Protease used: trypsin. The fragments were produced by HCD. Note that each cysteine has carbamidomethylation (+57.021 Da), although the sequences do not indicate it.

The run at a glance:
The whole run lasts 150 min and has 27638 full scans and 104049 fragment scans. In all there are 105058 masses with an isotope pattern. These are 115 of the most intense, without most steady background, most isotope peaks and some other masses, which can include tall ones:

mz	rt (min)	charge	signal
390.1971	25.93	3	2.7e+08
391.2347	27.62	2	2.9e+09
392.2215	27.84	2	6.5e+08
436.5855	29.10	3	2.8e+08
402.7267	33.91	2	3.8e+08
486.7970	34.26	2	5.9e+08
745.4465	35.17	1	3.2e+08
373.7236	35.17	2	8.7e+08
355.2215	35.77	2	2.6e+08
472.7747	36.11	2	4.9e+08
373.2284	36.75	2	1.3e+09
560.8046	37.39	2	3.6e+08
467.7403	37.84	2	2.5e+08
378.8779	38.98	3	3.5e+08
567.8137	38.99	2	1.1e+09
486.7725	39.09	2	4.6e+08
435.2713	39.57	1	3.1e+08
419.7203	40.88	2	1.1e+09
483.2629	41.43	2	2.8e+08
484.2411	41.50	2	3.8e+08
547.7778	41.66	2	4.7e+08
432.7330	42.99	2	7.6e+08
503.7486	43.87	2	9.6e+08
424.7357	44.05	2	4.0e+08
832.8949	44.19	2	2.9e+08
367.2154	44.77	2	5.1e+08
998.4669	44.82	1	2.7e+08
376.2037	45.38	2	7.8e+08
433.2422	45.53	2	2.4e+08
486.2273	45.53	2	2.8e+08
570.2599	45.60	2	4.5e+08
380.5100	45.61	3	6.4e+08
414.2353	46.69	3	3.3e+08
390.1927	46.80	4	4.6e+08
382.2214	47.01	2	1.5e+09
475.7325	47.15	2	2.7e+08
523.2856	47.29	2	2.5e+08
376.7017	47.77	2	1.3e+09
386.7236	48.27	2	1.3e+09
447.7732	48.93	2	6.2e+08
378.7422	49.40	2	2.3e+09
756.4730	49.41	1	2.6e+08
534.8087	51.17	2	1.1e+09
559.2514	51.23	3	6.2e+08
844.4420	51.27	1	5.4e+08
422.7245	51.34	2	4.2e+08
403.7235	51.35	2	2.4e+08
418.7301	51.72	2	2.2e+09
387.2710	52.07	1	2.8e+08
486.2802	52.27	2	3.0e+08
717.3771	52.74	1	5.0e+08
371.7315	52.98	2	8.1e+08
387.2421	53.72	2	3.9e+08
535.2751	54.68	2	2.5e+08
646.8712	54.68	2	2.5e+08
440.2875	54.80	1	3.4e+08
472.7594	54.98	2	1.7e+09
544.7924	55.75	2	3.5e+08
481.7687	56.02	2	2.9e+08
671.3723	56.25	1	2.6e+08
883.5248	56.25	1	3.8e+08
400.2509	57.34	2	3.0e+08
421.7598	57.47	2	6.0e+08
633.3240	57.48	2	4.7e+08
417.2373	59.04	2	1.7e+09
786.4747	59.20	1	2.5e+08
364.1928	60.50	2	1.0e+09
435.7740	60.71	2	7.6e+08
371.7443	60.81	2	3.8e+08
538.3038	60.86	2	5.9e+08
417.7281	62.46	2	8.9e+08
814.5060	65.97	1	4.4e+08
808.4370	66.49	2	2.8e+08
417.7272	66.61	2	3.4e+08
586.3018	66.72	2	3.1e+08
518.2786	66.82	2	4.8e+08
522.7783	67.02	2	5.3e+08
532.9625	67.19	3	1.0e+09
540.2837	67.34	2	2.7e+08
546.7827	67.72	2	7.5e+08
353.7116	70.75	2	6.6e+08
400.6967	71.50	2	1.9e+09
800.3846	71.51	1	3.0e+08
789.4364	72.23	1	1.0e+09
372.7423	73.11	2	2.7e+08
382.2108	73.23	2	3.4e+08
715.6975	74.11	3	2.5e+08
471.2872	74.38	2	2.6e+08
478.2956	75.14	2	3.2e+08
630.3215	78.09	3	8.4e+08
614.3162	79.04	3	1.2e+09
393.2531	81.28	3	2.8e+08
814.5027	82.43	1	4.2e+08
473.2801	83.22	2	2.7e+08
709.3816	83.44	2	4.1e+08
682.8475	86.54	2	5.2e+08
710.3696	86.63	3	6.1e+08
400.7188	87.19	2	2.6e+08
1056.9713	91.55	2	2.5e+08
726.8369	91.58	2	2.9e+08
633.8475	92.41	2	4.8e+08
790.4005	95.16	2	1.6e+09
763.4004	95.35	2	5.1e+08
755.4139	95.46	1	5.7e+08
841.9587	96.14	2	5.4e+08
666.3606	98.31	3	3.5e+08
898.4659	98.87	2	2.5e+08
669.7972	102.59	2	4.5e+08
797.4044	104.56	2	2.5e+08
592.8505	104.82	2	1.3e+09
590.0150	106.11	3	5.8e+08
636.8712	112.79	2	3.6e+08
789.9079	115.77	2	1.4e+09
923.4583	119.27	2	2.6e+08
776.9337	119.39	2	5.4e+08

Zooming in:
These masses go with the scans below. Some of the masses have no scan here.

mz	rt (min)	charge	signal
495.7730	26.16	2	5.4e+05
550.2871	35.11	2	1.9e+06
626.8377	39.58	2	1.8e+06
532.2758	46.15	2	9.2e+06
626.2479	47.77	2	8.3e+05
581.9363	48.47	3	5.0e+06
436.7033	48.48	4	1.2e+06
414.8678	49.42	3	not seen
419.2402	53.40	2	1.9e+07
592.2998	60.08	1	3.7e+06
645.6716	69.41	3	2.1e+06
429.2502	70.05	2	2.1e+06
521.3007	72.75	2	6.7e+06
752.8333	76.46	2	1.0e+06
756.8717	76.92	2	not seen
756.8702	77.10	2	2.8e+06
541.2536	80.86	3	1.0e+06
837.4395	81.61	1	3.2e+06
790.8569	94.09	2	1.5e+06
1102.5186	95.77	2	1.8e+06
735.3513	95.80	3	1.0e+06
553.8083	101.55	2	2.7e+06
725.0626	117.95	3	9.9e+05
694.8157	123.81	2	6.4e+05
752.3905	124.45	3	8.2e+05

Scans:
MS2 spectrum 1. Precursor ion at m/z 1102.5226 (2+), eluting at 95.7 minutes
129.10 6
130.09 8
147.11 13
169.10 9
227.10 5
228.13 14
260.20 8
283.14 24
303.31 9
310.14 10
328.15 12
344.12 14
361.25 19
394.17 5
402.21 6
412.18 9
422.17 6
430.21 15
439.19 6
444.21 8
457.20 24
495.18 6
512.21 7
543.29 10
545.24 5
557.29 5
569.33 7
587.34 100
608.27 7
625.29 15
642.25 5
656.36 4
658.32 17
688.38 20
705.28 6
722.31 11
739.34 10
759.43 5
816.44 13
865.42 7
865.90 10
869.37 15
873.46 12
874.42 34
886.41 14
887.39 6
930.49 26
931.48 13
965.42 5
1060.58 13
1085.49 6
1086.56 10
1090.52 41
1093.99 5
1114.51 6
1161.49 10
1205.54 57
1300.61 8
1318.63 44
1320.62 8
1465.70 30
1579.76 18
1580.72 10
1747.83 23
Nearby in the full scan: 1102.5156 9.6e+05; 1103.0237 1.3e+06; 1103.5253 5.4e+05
Sequence: LNGGDPANFLDCGGGATPETIK - 99%
Explained peaks:
y1 +K: 147.11
y2 +I: 260.20
y3 +T: 361.25
y5 +PE: 587.34
y6 +T: 688.38
y7 +A: 759.43
y8 +G: 816.44
y9 +G: 873.46
y10 +G: 930.49
y11 +C: 1090.52
y12 +D: 1205.54
y13 +L: 1318.63
y14 +F: 1465.70
y17 +PAN: 1747.83
y17 2+: 874.42
b2 +LN: 228.13
b5 +GGD: 457.20
b7 +PA: 625.29
b8 +N: 739.34
b9 +F: 886.41
b11 +LD: 1114.51
y1-H2O: 129.10
y1-NH3: 130.09
y5-H2O: 569.33
y13-H2O: 1300.61
y17-H2O 2+: 865.42
y17-NH3 2+: 865.90
b5-H2O: 439.19
b7-NH3: 608.27
b8-NH3: 722.31
b9-NH3: 869.37
prec-NH3 2+: 1093.99
internal PA: 169.10
internal PE: 227.10
internal PAN: 283.14
internal TPE-H2O: 310.14
internal TPE: 328.15
internal NGGD: 344.12
internal PANF: 430.21
internal PANFL: 543.29
internal PANFLD: 658.32

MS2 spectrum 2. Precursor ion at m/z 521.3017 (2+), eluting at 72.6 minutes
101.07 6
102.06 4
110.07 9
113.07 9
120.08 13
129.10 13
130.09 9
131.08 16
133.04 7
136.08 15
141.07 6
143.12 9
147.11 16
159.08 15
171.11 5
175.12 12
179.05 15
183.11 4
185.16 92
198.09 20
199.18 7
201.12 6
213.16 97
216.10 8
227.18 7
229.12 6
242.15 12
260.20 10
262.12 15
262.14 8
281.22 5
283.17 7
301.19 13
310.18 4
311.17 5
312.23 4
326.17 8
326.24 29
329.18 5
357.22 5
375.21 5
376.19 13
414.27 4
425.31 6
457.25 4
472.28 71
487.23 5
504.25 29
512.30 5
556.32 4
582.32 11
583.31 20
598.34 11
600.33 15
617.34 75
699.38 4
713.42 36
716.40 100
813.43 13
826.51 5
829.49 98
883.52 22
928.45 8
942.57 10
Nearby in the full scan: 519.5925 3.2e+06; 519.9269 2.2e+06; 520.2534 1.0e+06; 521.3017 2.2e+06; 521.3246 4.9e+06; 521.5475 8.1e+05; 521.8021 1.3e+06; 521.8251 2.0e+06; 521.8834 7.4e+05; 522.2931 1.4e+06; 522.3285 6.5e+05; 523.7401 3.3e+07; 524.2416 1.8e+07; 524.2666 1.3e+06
Sequence: GTGLLQPLDK - 99%
Explained peaks:
y1 +K: 147.11
y2 +D: 262.14
y4 +PL: 472.28
y5 +Q: 600.33
y6 +L: 713.42
y6 2+: 357.22
y7 +L: 826.51
y8 +G: 883.52
b2 +GT: 159.08
b3 +G: 216.10
b4 +L: 329.18
y1-H2O: 129.10
y1-NH3: 130.09
y5-H2O: 582.32
y5-NH3: 583.31
b2-H2O: 141.07
b3-H2O: 198.09
b4-H2O: 311.17
a2: 131.08
a4: 301.19
prec-H2O 2+: 512.30
Q immonium: 101.07

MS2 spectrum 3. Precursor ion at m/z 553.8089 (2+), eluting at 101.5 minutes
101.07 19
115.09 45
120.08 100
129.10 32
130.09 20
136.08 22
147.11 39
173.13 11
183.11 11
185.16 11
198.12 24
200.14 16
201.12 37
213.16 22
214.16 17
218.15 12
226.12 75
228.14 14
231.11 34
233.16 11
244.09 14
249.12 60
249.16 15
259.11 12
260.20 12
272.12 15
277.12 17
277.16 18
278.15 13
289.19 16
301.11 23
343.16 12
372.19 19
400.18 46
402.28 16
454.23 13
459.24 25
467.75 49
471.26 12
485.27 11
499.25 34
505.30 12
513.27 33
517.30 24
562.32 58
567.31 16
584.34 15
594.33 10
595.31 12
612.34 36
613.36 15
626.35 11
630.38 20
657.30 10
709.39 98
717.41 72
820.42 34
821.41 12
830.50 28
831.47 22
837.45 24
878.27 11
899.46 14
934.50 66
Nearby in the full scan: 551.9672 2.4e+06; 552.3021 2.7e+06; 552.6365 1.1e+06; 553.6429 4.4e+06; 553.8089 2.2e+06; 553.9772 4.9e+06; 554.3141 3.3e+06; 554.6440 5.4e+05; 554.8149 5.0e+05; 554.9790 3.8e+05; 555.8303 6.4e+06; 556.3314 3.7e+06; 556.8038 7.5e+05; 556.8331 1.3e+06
Sequence: EFLSLDLAAK - 99%
Explained peaks:
y1 +K: 147.11
y2 +A: 218.15
y3 +A: 289.19
y4 +L: 402.28
y5 +D: 517.30
y6 +L: 630.38
y7 +S: 717.41
y8 +L: 830.50
b2 +EF: 277.12
y1-H2O: 129.10
y1-NH3: 130.09
y2-H2O: 200.14
y2-NH3: 201.12
y6-NH3: 613.36
b2-H2O: 259.11
b3-H2O: 372.19
a2: 249.12
F immonium: 120.08

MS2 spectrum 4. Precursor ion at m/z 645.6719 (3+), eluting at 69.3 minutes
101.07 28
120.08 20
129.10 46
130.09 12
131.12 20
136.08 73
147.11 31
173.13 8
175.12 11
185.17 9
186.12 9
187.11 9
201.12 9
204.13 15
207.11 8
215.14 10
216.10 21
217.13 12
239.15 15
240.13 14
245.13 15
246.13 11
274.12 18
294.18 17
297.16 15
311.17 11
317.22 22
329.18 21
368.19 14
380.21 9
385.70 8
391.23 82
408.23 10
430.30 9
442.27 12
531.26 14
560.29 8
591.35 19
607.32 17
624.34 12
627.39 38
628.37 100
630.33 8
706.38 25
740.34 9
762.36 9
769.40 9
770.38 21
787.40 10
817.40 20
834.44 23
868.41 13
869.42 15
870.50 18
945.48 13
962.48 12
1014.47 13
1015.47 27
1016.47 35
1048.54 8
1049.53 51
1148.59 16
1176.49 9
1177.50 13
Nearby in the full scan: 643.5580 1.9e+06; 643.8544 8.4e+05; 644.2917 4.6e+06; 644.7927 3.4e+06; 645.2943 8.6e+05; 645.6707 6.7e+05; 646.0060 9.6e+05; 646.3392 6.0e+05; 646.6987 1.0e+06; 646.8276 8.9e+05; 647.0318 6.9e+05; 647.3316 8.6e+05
Sequence: QKPAQAYVSQQDSLPFK - 99%
Explained peaks:
y1 +K: 147.11
y2 +F: 294.18
y3 +P: 391.23
y5 +SL: 591.35
y6 +D: 706.38
y7 +Q: 834.44
y8 +Q: 962.48
y9 +S: 1049.53
y10 +V: 1148.59
b6: 624.34
b7 +Y: 787.40
y1-H2O: 129.10
y1-NH3: 130.09
y7-NH3: 817.40
y8-NH3: 945.48
b2-H2O: 239.15
b2-NH3: 240.13
b2-H2O 2+: 120.08
b4-NH3: 408.23
b6-NH3: 607.32
b7-H2O: 769.40
b7-NH3: 770.38
b7-NH3 2+: 385.70
a1: 101.07
internal SL-CO: 173.13
internal VS: 187.11
internal SL: 201.12
internal SQ: 216.10
internal PF-CO: 217.13
internal PF: 245.13
internal PAQ: 297.16
internal PAQA: 368.19
internal PAQAY: 531.26
internal PAQAYV: 630.33
Y immonium: 136.08

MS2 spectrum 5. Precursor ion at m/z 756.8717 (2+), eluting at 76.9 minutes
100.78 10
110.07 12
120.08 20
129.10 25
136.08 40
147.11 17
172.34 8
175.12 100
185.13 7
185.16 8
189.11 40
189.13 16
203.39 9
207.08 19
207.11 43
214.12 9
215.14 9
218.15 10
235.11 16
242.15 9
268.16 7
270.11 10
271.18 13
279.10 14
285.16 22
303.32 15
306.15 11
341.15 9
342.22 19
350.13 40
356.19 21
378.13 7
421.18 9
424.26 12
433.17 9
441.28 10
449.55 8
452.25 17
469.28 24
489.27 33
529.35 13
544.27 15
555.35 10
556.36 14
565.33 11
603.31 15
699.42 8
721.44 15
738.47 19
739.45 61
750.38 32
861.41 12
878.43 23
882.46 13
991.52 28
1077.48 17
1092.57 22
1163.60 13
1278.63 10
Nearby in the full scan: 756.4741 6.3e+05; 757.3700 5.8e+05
Sequence: AYDATLQFNPSSAK - 99%
Explained peaks:
y1 +K: 147.11
y2 +A: 218.15
y5 +PSS: 489.27
y6 +N: 603.31
y7 +F: 750.38
y8 +Q: 878.43
y9 +L: 991.52
y10 +T: 1092.57
y11 +A: 1163.60
y12 +D: 1278.63
b2 +AY: 235.11
b3 +D: 350.13
b4 +A: 421.18
y1-H2O: 129.10
y8-NH3: 861.41
a2: 207.11
F immonium: 120.08
Y immonium: 136.08

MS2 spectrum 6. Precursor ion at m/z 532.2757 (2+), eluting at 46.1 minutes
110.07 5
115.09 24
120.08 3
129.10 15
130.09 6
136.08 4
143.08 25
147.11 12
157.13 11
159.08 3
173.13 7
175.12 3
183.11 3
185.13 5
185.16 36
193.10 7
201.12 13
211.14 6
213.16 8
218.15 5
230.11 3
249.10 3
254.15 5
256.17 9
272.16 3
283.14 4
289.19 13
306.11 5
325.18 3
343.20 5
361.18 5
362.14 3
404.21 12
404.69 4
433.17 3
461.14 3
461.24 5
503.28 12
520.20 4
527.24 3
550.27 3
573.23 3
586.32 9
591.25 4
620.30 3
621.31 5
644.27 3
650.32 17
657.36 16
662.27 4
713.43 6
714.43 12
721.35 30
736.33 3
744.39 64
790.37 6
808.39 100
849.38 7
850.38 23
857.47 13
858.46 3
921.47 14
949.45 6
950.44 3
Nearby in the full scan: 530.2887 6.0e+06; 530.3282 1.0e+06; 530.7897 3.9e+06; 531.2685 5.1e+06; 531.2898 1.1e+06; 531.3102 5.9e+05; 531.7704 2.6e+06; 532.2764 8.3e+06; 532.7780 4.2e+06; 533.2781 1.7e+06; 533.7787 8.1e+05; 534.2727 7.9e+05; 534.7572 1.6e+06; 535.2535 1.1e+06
Sequence: AAISAM(ox)VDAAK - 99%
Explained peaks:
y1 +K: 147.11
y2 +A: 218.15
y3 +A: 289.19
y4 +D: 404.21
y5 +V: 503.28
y6 +M(ox): 650.32
y7 +A: 721.35
y7 2+: 361.18
y8 +S: 808.39
y8 2+: 404.69
y9 +I: 921.47
y9 2+: 461.24
b2 +AA: 143.08
b3 +I: 256.17
b4 +S: 343.20
y1-H2O: 129.10
y1-NH3: 130.09
y2-NH3: 201.12
y3-NH3: 272.16
y6-CH4SO: 586.32
y7-CH4SO: 657.36
y8-CH4SO: 744.39
y8-H2O: 790.37
y9-CH4SO: 857.47
b4-H2O: 325.18
a2: 115.09
internal AI-CO: 157.13
internal SA: 159.08
internal AI: 185.13
internal SAM(ox): 306.11
internal M(ox)VD: 362.14

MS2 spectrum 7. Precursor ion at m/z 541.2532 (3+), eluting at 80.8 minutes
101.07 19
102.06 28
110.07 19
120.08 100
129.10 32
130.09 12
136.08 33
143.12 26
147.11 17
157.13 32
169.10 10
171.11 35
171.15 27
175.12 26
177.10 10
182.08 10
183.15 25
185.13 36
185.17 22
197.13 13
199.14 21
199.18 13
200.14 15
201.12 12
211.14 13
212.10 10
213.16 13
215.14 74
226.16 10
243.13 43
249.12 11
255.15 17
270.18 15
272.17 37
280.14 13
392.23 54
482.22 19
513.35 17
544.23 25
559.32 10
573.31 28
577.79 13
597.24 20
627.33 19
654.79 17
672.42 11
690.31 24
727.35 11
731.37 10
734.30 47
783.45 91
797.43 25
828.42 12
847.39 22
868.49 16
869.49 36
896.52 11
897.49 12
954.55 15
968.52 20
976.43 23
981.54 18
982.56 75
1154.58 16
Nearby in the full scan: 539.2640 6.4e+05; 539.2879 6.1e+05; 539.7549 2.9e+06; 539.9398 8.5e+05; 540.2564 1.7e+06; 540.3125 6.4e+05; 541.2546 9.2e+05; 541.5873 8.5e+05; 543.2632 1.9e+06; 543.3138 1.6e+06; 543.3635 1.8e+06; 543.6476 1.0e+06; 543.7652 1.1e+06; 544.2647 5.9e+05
Sequence: LEAGFQELHDCFR - 99%
Explained peaks:
y1 +R: 175.12
y3 +CF: 482.22
y4 +D: 597.24
y5 +H: 734.30
y6 +L: 847.39
y7 +E: 976.43
y10 2+ +GFQ: 654.79
y11 2+ +A: 690.31
b2 +LE: 243.13
y8-NH3 2+: 544.23
a2: 215.14
Q immonium: 101.07
E immonium: 102.06
H immonium: 110.07
F immonium: 120.08

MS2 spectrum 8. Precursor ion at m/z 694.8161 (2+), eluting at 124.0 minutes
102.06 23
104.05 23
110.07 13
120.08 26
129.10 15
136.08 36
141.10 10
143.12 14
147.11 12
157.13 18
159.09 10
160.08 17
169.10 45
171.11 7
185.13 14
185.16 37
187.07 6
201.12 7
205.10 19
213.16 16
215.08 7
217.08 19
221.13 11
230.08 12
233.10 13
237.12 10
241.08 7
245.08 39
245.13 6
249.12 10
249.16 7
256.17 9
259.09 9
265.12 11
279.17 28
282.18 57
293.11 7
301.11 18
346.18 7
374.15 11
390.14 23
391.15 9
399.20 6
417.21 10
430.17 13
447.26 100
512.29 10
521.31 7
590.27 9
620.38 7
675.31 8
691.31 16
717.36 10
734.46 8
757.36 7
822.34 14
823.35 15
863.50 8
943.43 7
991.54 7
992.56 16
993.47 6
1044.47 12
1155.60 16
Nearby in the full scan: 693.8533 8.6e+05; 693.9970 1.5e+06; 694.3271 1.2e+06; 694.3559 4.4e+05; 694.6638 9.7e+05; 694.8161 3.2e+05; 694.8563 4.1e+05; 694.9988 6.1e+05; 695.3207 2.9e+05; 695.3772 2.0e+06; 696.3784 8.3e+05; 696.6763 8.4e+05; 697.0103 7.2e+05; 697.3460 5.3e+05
Sequence: DEVTDAFMNAFK selected as M+1 - 80%
Explained peaks:
y1 +K: 147.11
y6: 757.36
y8 +DA: 943.43
y9 +T: 1044.47
b2 +DE: 245.08
y1-H2O: 129.10
a2: 217.08
E immonium: 102.06
M immonium: 104.05
F immonium: 120.08

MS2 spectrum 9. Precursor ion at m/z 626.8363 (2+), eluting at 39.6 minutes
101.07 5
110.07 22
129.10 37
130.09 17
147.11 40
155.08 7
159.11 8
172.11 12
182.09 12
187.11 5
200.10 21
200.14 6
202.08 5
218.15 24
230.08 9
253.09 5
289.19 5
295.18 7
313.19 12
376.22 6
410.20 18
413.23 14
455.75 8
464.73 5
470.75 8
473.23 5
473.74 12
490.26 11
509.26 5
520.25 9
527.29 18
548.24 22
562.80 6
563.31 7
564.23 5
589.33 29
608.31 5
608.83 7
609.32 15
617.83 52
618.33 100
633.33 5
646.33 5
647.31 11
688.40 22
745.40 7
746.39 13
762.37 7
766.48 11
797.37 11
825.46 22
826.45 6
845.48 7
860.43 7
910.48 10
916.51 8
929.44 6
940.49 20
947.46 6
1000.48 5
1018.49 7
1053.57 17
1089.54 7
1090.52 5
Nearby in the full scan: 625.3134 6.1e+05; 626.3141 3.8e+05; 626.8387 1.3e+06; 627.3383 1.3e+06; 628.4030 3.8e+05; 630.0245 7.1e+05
Sequence: QAIDHVVNSAAK - 99%
Explained peaks:
y1 +K: 147.11
y2 +A: 218.15
y3 +A: 289.19
y4 +S: 376.22
y5 +N: 490.26
y6 +V: 589.33
y7 +V: 688.40
y8 +H: 825.46
y8 2+: 413.23
y9 +D: 940.49
y9 2+: 470.75
y10 +I: 1053.57
y10 2+: 527.29
b2 +QA: 200.10
b3 +I: 313.19
y1-H2O: 129.10
y1-NH3: 130.09
y2-H2O: 200.14
y5-NH3: 473.23
b2-H2O: 182.09
b3-H2O: 295.18
b4-H2O: 410.20
b5-NH3: 548.24
b6-H2O: 646.33
b6-NH3: 647.31
b7-H2O: 745.40
b7-NH3: 746.39
b8-NH3: 860.43
b9-NH3: 947.46
b9-H2O 2+: 473.74
b10-NH3: 1018.49
b10-H2O 2+: 509.26
a1: 101.07
a2: 172.11
prec-H2O 2+: 617.83
prec-NH3 2+: 618.33
internal NS: 202.08
internal DH: 253.09
H immonium: 110.07

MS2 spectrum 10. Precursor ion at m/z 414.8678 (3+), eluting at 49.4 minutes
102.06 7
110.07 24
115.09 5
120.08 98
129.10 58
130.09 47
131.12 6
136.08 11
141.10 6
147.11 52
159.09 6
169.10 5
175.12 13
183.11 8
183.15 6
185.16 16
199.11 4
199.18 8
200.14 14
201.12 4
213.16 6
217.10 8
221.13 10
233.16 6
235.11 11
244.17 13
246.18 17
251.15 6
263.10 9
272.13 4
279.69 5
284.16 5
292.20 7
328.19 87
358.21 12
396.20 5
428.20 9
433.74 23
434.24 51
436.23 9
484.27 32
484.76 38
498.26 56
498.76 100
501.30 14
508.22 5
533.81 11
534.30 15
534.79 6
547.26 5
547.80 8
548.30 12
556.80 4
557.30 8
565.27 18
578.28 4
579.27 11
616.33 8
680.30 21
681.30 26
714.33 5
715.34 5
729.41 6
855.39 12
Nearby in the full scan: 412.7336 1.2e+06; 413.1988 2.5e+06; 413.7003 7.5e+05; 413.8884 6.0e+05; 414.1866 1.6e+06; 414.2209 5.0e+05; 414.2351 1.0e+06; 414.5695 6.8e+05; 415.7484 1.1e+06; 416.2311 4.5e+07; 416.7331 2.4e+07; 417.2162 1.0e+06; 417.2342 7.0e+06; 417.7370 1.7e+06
Sequence: IICPQCHWK selected as M+1 - 65% or SGFNPNQGFFK - 10%
Explained peaks for the leading candidate:
y1 +K: 147.11
y6: 855.39
y6 2+: 428.20
y7 2+ +C: 508.22
b4: 484.27
y1-H2O: 129.10
y1-NH3: 130.09
a2: 199.18
H immonium: 110.07
W immonium: 159.09

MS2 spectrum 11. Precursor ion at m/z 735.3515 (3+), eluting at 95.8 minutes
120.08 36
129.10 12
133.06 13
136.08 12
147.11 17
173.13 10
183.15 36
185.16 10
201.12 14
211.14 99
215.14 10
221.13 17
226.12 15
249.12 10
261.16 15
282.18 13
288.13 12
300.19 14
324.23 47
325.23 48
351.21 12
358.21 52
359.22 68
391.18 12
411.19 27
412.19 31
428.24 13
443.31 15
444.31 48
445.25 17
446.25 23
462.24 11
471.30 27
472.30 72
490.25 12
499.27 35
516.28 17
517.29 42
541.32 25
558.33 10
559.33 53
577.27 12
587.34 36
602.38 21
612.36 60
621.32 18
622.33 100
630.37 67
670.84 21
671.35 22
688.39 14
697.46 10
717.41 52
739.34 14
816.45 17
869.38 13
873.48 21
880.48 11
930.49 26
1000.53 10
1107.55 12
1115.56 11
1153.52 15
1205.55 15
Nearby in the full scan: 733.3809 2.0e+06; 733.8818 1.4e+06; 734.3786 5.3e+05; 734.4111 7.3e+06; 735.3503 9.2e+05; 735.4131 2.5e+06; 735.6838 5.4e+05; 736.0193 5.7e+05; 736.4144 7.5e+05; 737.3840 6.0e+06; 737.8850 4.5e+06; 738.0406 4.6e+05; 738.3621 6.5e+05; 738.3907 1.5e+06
Same neutral mass as scan 1, in a different charge state and at about the same time. Shared peaks include that scan's b8, y1, y5, y6, y8, y9, y10 and y12.
Sequence: LNGGDPANFLDCGGGATPETIK - 90%
Explained peaks:
y1 +K: 147.11
y5: 587.34
y6 +T: 688.39
y8 +GA: 816.45
y9 +G: 873.48
y10 +G: 930.49
y12 +DC: 1205.55
b8: 739.34
y1-H2O: 129.10
y9-H2O 2+: 428.24
b9-NH3: 869.38
F immonium: 120.08

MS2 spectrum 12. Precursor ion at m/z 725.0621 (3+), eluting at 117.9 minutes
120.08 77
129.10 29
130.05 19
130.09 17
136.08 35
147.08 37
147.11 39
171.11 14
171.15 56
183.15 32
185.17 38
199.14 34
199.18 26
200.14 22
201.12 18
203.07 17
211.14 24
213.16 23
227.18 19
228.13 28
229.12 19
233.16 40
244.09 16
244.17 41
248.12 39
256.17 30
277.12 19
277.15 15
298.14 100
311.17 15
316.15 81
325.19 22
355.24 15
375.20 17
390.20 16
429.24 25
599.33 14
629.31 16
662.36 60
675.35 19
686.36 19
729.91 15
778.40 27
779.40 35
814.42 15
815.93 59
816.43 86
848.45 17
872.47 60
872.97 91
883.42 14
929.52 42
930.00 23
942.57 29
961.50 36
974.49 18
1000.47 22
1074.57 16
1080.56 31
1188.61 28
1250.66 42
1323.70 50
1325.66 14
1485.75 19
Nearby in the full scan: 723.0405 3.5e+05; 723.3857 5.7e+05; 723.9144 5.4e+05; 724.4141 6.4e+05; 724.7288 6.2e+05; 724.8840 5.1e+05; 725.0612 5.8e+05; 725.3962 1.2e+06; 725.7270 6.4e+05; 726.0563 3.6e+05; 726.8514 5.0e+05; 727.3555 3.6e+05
Sequence: DSLLIGDQTRPDIFNLNIK selected as M+1 - 90%
Explained peaks:
y1 +K: 147.11
y4 2+ +LNI: 244.17
y12 2+: 729.91
y14 2+ +GD: 815.93
y15 2+ +I: 872.47
b2 +DS: 203.07
b3 +L: 316.15
b4 +L: 429.24
y1-H2O: 129.10
y1-NH3: 130.09
b3-H2O: 298.14
internal IFN: 375.20
F immonium: 120.08
y14 2+ iso1: 816.43
y15 2+ iso1: 872.97

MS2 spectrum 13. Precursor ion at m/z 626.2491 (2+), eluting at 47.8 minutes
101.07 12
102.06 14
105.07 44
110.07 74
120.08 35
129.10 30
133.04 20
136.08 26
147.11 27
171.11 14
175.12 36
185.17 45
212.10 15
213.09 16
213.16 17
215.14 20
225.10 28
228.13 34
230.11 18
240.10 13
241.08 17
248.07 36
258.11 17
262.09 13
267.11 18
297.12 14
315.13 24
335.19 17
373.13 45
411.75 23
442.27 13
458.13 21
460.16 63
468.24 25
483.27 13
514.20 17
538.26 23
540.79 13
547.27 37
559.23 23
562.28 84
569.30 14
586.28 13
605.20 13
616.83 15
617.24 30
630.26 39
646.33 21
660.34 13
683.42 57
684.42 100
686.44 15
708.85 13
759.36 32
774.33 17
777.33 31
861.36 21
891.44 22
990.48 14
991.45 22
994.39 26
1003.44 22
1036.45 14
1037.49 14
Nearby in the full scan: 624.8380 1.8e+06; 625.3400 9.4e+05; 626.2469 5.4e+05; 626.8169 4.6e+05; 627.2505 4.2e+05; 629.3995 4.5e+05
Sequence: QEGCFAVSHGC - 99%
Explained peaks:
y3 +HGC: 373.13
y4 +S: 460.16
y5 +V: 559.23
y6 +A: 630.26
y7 +F: 777.33
y9 +GC: 994.39
b2 +QE: 258.11
b3 +G: 315.13
b2-H2O: 240.10
b2-NH3: 241.08
b3-H2O: 297.12
b4-NH3: 458.13
b5-NH3: 605.20
b7-H2O: 774.33
b8-H2O: 861.36
a1: 101.07
a2: 230.11
prec-H2O 2+: 617.24
E immonium: 102.06
H immonium: 110.07
F immonium: 120.08
C(cam) immonium: 133.04

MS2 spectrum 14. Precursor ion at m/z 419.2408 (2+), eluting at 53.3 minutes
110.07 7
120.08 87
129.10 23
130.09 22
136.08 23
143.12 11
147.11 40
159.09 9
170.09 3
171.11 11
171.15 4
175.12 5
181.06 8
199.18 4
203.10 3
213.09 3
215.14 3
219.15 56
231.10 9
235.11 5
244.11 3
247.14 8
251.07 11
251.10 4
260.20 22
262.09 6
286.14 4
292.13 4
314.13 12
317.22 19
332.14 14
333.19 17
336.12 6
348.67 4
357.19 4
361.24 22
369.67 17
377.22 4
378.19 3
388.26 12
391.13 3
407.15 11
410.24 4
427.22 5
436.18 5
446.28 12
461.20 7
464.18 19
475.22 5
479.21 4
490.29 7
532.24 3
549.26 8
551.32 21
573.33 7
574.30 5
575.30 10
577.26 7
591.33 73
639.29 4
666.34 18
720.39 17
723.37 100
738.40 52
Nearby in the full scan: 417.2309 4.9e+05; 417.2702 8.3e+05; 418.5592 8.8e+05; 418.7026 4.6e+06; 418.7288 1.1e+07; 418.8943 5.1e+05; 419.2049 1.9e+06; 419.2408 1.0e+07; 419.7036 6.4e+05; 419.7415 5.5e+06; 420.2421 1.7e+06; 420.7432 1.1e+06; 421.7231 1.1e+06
Sequence: no reliable match

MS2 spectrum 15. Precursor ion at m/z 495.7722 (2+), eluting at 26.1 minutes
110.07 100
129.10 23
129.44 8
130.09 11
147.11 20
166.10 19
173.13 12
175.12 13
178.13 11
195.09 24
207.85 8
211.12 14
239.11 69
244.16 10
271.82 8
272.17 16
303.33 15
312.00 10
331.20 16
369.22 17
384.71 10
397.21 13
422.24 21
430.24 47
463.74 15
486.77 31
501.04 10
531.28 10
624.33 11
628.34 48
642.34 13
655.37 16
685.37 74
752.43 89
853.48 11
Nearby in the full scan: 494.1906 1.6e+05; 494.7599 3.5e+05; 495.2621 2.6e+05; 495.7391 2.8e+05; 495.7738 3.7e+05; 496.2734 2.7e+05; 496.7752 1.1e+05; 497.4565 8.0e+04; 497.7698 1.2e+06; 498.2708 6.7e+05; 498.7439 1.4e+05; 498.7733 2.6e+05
Sequence: HTPPLNPSK - 90%
Explained peaks:
y1 +K: 147.11
y3 +PS: 331.20
y6 +PLN: 655.37
y7 +P: 752.43
y8 +T: 853.48
b2 +HT: 239.11
y1-H2O: 129.10
y1-NH3: 130.09
b6-H2O: 642.34
a2: 211.12
prec-H2O 2+: 486.77
internal PPLN: 422.24
H immonium: 110.07

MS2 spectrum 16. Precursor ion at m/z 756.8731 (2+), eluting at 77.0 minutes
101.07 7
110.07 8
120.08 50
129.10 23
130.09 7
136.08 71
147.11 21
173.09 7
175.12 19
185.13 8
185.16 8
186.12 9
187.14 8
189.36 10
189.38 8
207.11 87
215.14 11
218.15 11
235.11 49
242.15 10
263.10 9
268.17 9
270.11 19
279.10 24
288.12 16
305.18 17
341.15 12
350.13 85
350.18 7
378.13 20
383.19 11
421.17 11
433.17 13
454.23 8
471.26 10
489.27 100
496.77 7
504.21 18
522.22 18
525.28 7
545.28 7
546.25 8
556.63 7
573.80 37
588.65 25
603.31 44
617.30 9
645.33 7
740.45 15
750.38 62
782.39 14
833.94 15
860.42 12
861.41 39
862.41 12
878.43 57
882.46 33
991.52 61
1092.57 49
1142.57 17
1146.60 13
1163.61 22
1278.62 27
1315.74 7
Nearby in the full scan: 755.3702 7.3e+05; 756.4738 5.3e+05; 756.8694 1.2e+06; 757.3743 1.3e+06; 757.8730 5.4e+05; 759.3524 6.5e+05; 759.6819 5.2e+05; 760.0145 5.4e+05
The same precursor as scan 5 and at about the same time. The peaks in common include scan 5's y5, y6, y7, y8, y9, y10, y11 and y12.
Sequence: AYDATLQFNPSSAK - 99%
Explained peaks:
y1 +K: 147.11
y2 +A: 218.15
y3 +S: 305.18
y5 +PS: 489.27
y6 +N: 603.31
y7 +F: 750.38
y8 +Q: 878.43
y9 +L: 991.52
y10 +T: 1092.57
y11 +A: 1163.61
y12 +D: 1278.62
b2 +AY: 235.11
b3 +D: 350.13
b4 +A: 421.17
b5 +T: 522.22
y1-H2O: 129.10
y1-NH3: 130.09
y5-H2O: 471.26
y8-H2O: 860.42
y8-NH3: 861.41
y11-NH3 2+: 573.80
b5-H2O: 504.21
b6-H2O: 617.30
a2: 207.11
internal AT: 173.09
internal TL-CO: 187.14
internal TL: 215.14
internal LQ: 242.15
internal DAT-H2O: 270.11
internal YD: 279.10
internal DAT: 288.12
Q immonium: 101.07
F immonium: 120.08
Y immonium: 136.08

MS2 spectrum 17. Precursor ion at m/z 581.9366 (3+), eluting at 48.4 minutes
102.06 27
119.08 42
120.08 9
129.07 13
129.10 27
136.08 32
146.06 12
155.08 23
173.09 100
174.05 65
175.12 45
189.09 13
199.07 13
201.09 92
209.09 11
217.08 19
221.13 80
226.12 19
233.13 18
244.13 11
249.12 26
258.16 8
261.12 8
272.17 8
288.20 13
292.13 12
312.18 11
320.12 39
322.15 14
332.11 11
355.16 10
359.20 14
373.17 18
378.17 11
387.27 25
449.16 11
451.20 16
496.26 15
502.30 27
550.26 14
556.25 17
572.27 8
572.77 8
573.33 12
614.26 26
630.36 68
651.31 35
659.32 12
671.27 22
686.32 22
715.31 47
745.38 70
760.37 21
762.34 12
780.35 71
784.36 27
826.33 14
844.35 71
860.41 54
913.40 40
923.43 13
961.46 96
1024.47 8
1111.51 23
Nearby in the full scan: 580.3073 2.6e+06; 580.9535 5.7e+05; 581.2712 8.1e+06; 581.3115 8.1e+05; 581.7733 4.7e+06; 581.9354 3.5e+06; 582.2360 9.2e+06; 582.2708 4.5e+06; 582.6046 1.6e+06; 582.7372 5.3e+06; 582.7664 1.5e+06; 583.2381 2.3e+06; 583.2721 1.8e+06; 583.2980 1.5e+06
Sequence: DKEPYSTYTYHSPR - 99%
Explained peaks:
y1 +R: 175.12
y2 +P: 272.17
y3 +S: 359.20
y4 +H: 496.26
y5 +Y: 659.32
y6 +T: 760.37
y7 +Y: 923.43
y8 +T: 1024.47
y9 +S: 1111.51
y9 2+: 556.25
y11 2+ +PY: 686.32
b2 +DK: 244.13
b3 +E: 373.17
b2-H2O: 226.12
b3-H2O: 355.16
E immonium: 102.06
Y immonium: 136.08

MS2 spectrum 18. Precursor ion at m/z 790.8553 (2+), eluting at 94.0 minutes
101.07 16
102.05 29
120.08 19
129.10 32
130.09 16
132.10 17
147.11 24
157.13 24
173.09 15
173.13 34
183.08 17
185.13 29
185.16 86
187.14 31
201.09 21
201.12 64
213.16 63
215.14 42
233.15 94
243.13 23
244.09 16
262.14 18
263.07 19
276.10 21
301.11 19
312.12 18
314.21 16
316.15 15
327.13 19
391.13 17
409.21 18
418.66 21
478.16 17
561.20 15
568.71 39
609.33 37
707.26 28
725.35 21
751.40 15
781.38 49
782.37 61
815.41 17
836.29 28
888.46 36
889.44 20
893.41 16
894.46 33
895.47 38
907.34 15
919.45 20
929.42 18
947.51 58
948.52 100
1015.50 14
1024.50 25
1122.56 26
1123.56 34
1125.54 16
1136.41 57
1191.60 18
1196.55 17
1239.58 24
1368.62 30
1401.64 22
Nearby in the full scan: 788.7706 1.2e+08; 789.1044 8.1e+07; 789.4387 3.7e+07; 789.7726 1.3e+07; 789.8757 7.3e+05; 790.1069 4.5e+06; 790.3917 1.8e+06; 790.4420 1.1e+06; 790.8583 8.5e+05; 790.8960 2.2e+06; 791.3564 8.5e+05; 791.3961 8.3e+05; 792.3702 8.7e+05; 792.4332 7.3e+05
Sequence: M(ox)QSDTQEANDIVTL - 99%
Explained peaks:
y1 +L: 132.10
y2 +T: 233.15
b2 +M(ox)Q: 276.10
b4 +SD: 478.16
b6 +TQ: 707.26
b7 +E: 836.29
b8 +A: 907.34
b10 +ND: 1136.41
y2-H2O: 215.14
y3-H2O: 314.21
b5-H2O: 561.20
Q immonium: 101.07
E immonium: 102.05

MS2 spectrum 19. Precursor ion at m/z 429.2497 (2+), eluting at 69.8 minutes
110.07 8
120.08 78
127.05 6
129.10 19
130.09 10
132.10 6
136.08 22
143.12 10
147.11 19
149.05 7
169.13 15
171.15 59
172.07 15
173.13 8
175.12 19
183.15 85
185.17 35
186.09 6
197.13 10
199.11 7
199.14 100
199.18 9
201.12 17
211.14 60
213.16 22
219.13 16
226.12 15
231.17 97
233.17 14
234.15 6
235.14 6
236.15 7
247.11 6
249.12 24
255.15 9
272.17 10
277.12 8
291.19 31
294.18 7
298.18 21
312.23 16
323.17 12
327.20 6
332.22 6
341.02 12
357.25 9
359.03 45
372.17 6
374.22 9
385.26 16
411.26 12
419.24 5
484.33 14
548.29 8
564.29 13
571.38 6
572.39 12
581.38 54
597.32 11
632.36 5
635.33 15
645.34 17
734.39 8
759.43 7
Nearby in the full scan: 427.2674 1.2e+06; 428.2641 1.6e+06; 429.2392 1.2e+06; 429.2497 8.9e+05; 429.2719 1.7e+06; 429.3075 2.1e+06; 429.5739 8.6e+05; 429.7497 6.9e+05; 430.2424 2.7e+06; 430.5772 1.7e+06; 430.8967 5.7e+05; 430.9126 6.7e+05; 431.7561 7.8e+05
Sequence: FEPVIPR - 98%
Explained peaks:
y1 +R: 175.12
y2 +P: 272.17
y3 +I: 385.26
y4 +V: 484.33
y5 +P: 581.38
y5 2+: 291.19
b2 +FE: 277.12
y2-NH3: 255.15
a2: 249.12
F immonium: 120.08

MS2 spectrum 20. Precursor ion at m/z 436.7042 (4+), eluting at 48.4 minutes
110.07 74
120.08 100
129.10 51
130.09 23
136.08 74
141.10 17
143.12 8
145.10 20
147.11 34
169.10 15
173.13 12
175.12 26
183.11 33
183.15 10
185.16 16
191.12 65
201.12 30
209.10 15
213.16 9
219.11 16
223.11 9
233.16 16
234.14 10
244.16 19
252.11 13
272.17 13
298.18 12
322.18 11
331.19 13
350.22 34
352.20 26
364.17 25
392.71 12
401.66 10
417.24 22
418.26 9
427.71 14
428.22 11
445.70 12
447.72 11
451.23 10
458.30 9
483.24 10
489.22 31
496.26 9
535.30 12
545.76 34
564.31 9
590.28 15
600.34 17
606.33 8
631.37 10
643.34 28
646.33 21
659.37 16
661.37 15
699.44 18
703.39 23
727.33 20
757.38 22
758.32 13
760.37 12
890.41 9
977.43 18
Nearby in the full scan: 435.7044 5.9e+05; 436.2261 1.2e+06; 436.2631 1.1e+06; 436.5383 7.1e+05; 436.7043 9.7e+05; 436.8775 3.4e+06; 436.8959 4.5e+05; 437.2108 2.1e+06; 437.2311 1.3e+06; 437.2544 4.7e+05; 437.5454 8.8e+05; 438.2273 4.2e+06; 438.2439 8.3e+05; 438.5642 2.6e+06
Sequence: DKEPYSTYTYHSPR - 45%
Explained peaks:
y1 +R: 175.12
y2 +P: 272.17
y4 +HS: 496.26
y6 +TY: 760.37
H immonium: 110.07
Y immonium: 136.08

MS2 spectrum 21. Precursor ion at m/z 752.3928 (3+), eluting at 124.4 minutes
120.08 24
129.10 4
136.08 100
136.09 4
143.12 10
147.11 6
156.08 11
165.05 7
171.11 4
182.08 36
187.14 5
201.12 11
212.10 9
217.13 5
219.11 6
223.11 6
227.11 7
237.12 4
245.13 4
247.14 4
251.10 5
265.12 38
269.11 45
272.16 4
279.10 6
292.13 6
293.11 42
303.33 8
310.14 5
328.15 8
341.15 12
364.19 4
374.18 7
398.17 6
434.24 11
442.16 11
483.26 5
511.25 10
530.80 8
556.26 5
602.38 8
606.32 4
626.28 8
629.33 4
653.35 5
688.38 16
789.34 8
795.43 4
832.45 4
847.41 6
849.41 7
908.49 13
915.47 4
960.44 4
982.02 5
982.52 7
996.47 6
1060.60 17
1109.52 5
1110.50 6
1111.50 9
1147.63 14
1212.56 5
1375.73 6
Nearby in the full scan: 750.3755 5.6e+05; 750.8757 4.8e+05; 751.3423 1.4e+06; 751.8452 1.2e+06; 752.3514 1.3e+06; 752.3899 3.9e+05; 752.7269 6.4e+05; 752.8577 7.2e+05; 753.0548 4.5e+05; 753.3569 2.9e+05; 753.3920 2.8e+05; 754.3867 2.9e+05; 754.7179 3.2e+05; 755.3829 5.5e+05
Sequence: YEFPETIDLSPFVDKDVLK - 90%
Explained peaks:
y1 +K: 147.11
y5: 602.38
y9: 1060.60
y9 2+: 530.80
y10 +S: 1147.63
y12 +DL: 1375.73
y12 2+: 688.38
y14 2+ +TI: 795.43
y16 2+ +PE: 908.49
y17 2+ +F: 982.02
b2 +YE: 293.11
y1-H2O: 129.10
a2: 265.12
internal LS: 201.12
internal FP-CO: 217.13
internal FP: 245.13
internal FV: 247.14
internal PET-H2O: 310.14
internal PET: 328.15
internal PETID: 556.26
F immonium: 120.08
Y immonium: 136.08
y17 2+ iso1: 982.52

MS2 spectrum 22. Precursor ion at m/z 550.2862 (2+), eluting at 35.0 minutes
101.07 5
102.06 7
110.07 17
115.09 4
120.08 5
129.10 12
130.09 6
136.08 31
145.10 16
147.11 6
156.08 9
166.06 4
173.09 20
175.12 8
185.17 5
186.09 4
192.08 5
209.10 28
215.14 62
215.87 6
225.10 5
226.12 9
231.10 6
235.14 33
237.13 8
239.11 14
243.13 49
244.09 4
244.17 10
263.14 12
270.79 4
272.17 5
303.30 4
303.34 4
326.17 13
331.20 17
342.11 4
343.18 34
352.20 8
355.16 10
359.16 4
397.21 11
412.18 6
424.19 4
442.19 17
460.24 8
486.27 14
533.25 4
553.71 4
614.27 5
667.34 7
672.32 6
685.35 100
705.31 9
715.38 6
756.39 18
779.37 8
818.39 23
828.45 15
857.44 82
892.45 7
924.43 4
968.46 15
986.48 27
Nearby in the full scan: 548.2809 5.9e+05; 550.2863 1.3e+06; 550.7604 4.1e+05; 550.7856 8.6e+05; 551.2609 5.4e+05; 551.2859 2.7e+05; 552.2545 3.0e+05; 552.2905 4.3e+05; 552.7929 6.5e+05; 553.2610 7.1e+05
Sequence: IETAPQESPK - 99%
Explained peaks:
y1 +K: 147.11
y2 +P: 244.17
y3 +S: 331.20
y4 +E: 460.24
y6 +PQ: 685.35
y6 2+: 343.18
y7 +A: 756.39
y8 +T: 857.44
y9 +E: 986.48
b2 +IE: 243.13
y1-H2O: 129.10
y1-NH3: 130.09
y6-H2O: 667.34
y9-H2O: 968.46
b3-H2O: 326.17
b4-H2O: 397.21
a2: 215.14
internal TA-CO: 145.10
internal TA: 173.09
internal PQ: 226.12
internal ET: 231.10
internal PQE: 355.16
Q immonium: 101.07
E immonium: 102.06

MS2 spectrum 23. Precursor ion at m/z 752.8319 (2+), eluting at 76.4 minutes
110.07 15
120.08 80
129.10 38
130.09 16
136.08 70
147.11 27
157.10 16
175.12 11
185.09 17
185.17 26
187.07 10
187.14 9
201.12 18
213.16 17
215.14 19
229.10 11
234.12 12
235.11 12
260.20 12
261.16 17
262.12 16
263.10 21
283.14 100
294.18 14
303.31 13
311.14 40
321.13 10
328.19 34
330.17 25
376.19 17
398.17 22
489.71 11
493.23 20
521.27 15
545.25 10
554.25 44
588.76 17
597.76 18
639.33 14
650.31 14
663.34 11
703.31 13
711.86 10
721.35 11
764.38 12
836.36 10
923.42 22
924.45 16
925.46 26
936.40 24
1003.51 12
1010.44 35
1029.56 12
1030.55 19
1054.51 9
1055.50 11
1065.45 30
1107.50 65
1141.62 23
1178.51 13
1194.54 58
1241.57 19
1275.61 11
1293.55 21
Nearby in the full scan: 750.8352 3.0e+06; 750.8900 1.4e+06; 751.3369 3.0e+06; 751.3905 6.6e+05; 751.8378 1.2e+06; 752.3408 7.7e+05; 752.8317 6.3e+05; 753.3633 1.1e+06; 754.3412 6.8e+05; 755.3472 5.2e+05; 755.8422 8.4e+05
Sequence: FYSPSSDAESWTK - 99%
Explained peaks:
y1 +K: 147.11
y4 +SWT: 521.27
y5 +E: 650.31
y6 +A: 721.35
y8 +SD: 923.42
y9 +S: 1010.44
y10 +P: 1107.50
y10 2+: 554.25
y11 +S: 1194.54
y11 2+: 597.76
b2 +FY: 311.14
b3 +S: 398.17
y1-H2O: 129.10
y1-NH3: 130.09
y10-H2O 2+: 545.25
y11-H2O 2+: 588.76
a2: 283.14
internal SP-CO: 157.10
internal SP: 185.09
internal DA: 187.07
F immonium: 120.08
Y immonium: 136.08

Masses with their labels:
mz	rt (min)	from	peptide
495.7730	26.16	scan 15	HTPPLNPSK
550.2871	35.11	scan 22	IETAPQESPK
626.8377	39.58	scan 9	QAIDHVVNSAAK
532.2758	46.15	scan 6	AAISAM(ox)VDAAK
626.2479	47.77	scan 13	QEGCFAVSHGC
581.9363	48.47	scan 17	DKEPYSTYTYHSPR
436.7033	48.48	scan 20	DKEPYSTYTYHSPR (only a guess)
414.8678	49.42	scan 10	IICPQCHWK selected as M+1 (uncertain)
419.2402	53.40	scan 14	unknown
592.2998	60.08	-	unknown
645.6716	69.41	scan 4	QKPAQAYVSQQDSLPFK
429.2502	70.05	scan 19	FEPVIPR
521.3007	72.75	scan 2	GTGLLQPLDK
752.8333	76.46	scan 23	FYSPSSDAESWTK
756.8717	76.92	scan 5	AYDATLQFNPSSAK
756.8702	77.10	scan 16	AYDATLQFNPSSAK
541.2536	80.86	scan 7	LEAGFQELHDCFR
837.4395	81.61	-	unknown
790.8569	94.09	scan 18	M(ox)QSDTQEANDIVTL
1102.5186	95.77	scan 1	LNGGDPANFLDCGGGATPETIK
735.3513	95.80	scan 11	LNGGDPANFLDCGGGATPETIK
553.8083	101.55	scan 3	EFLSLDLAAK
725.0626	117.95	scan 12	DSLLIGDQTRPDIFNLNIK selected as M+1
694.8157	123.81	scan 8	DEVTDAFMNAFK selected as M+1 (uncertain)
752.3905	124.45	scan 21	YEFPETIDLSPFVDKDVLK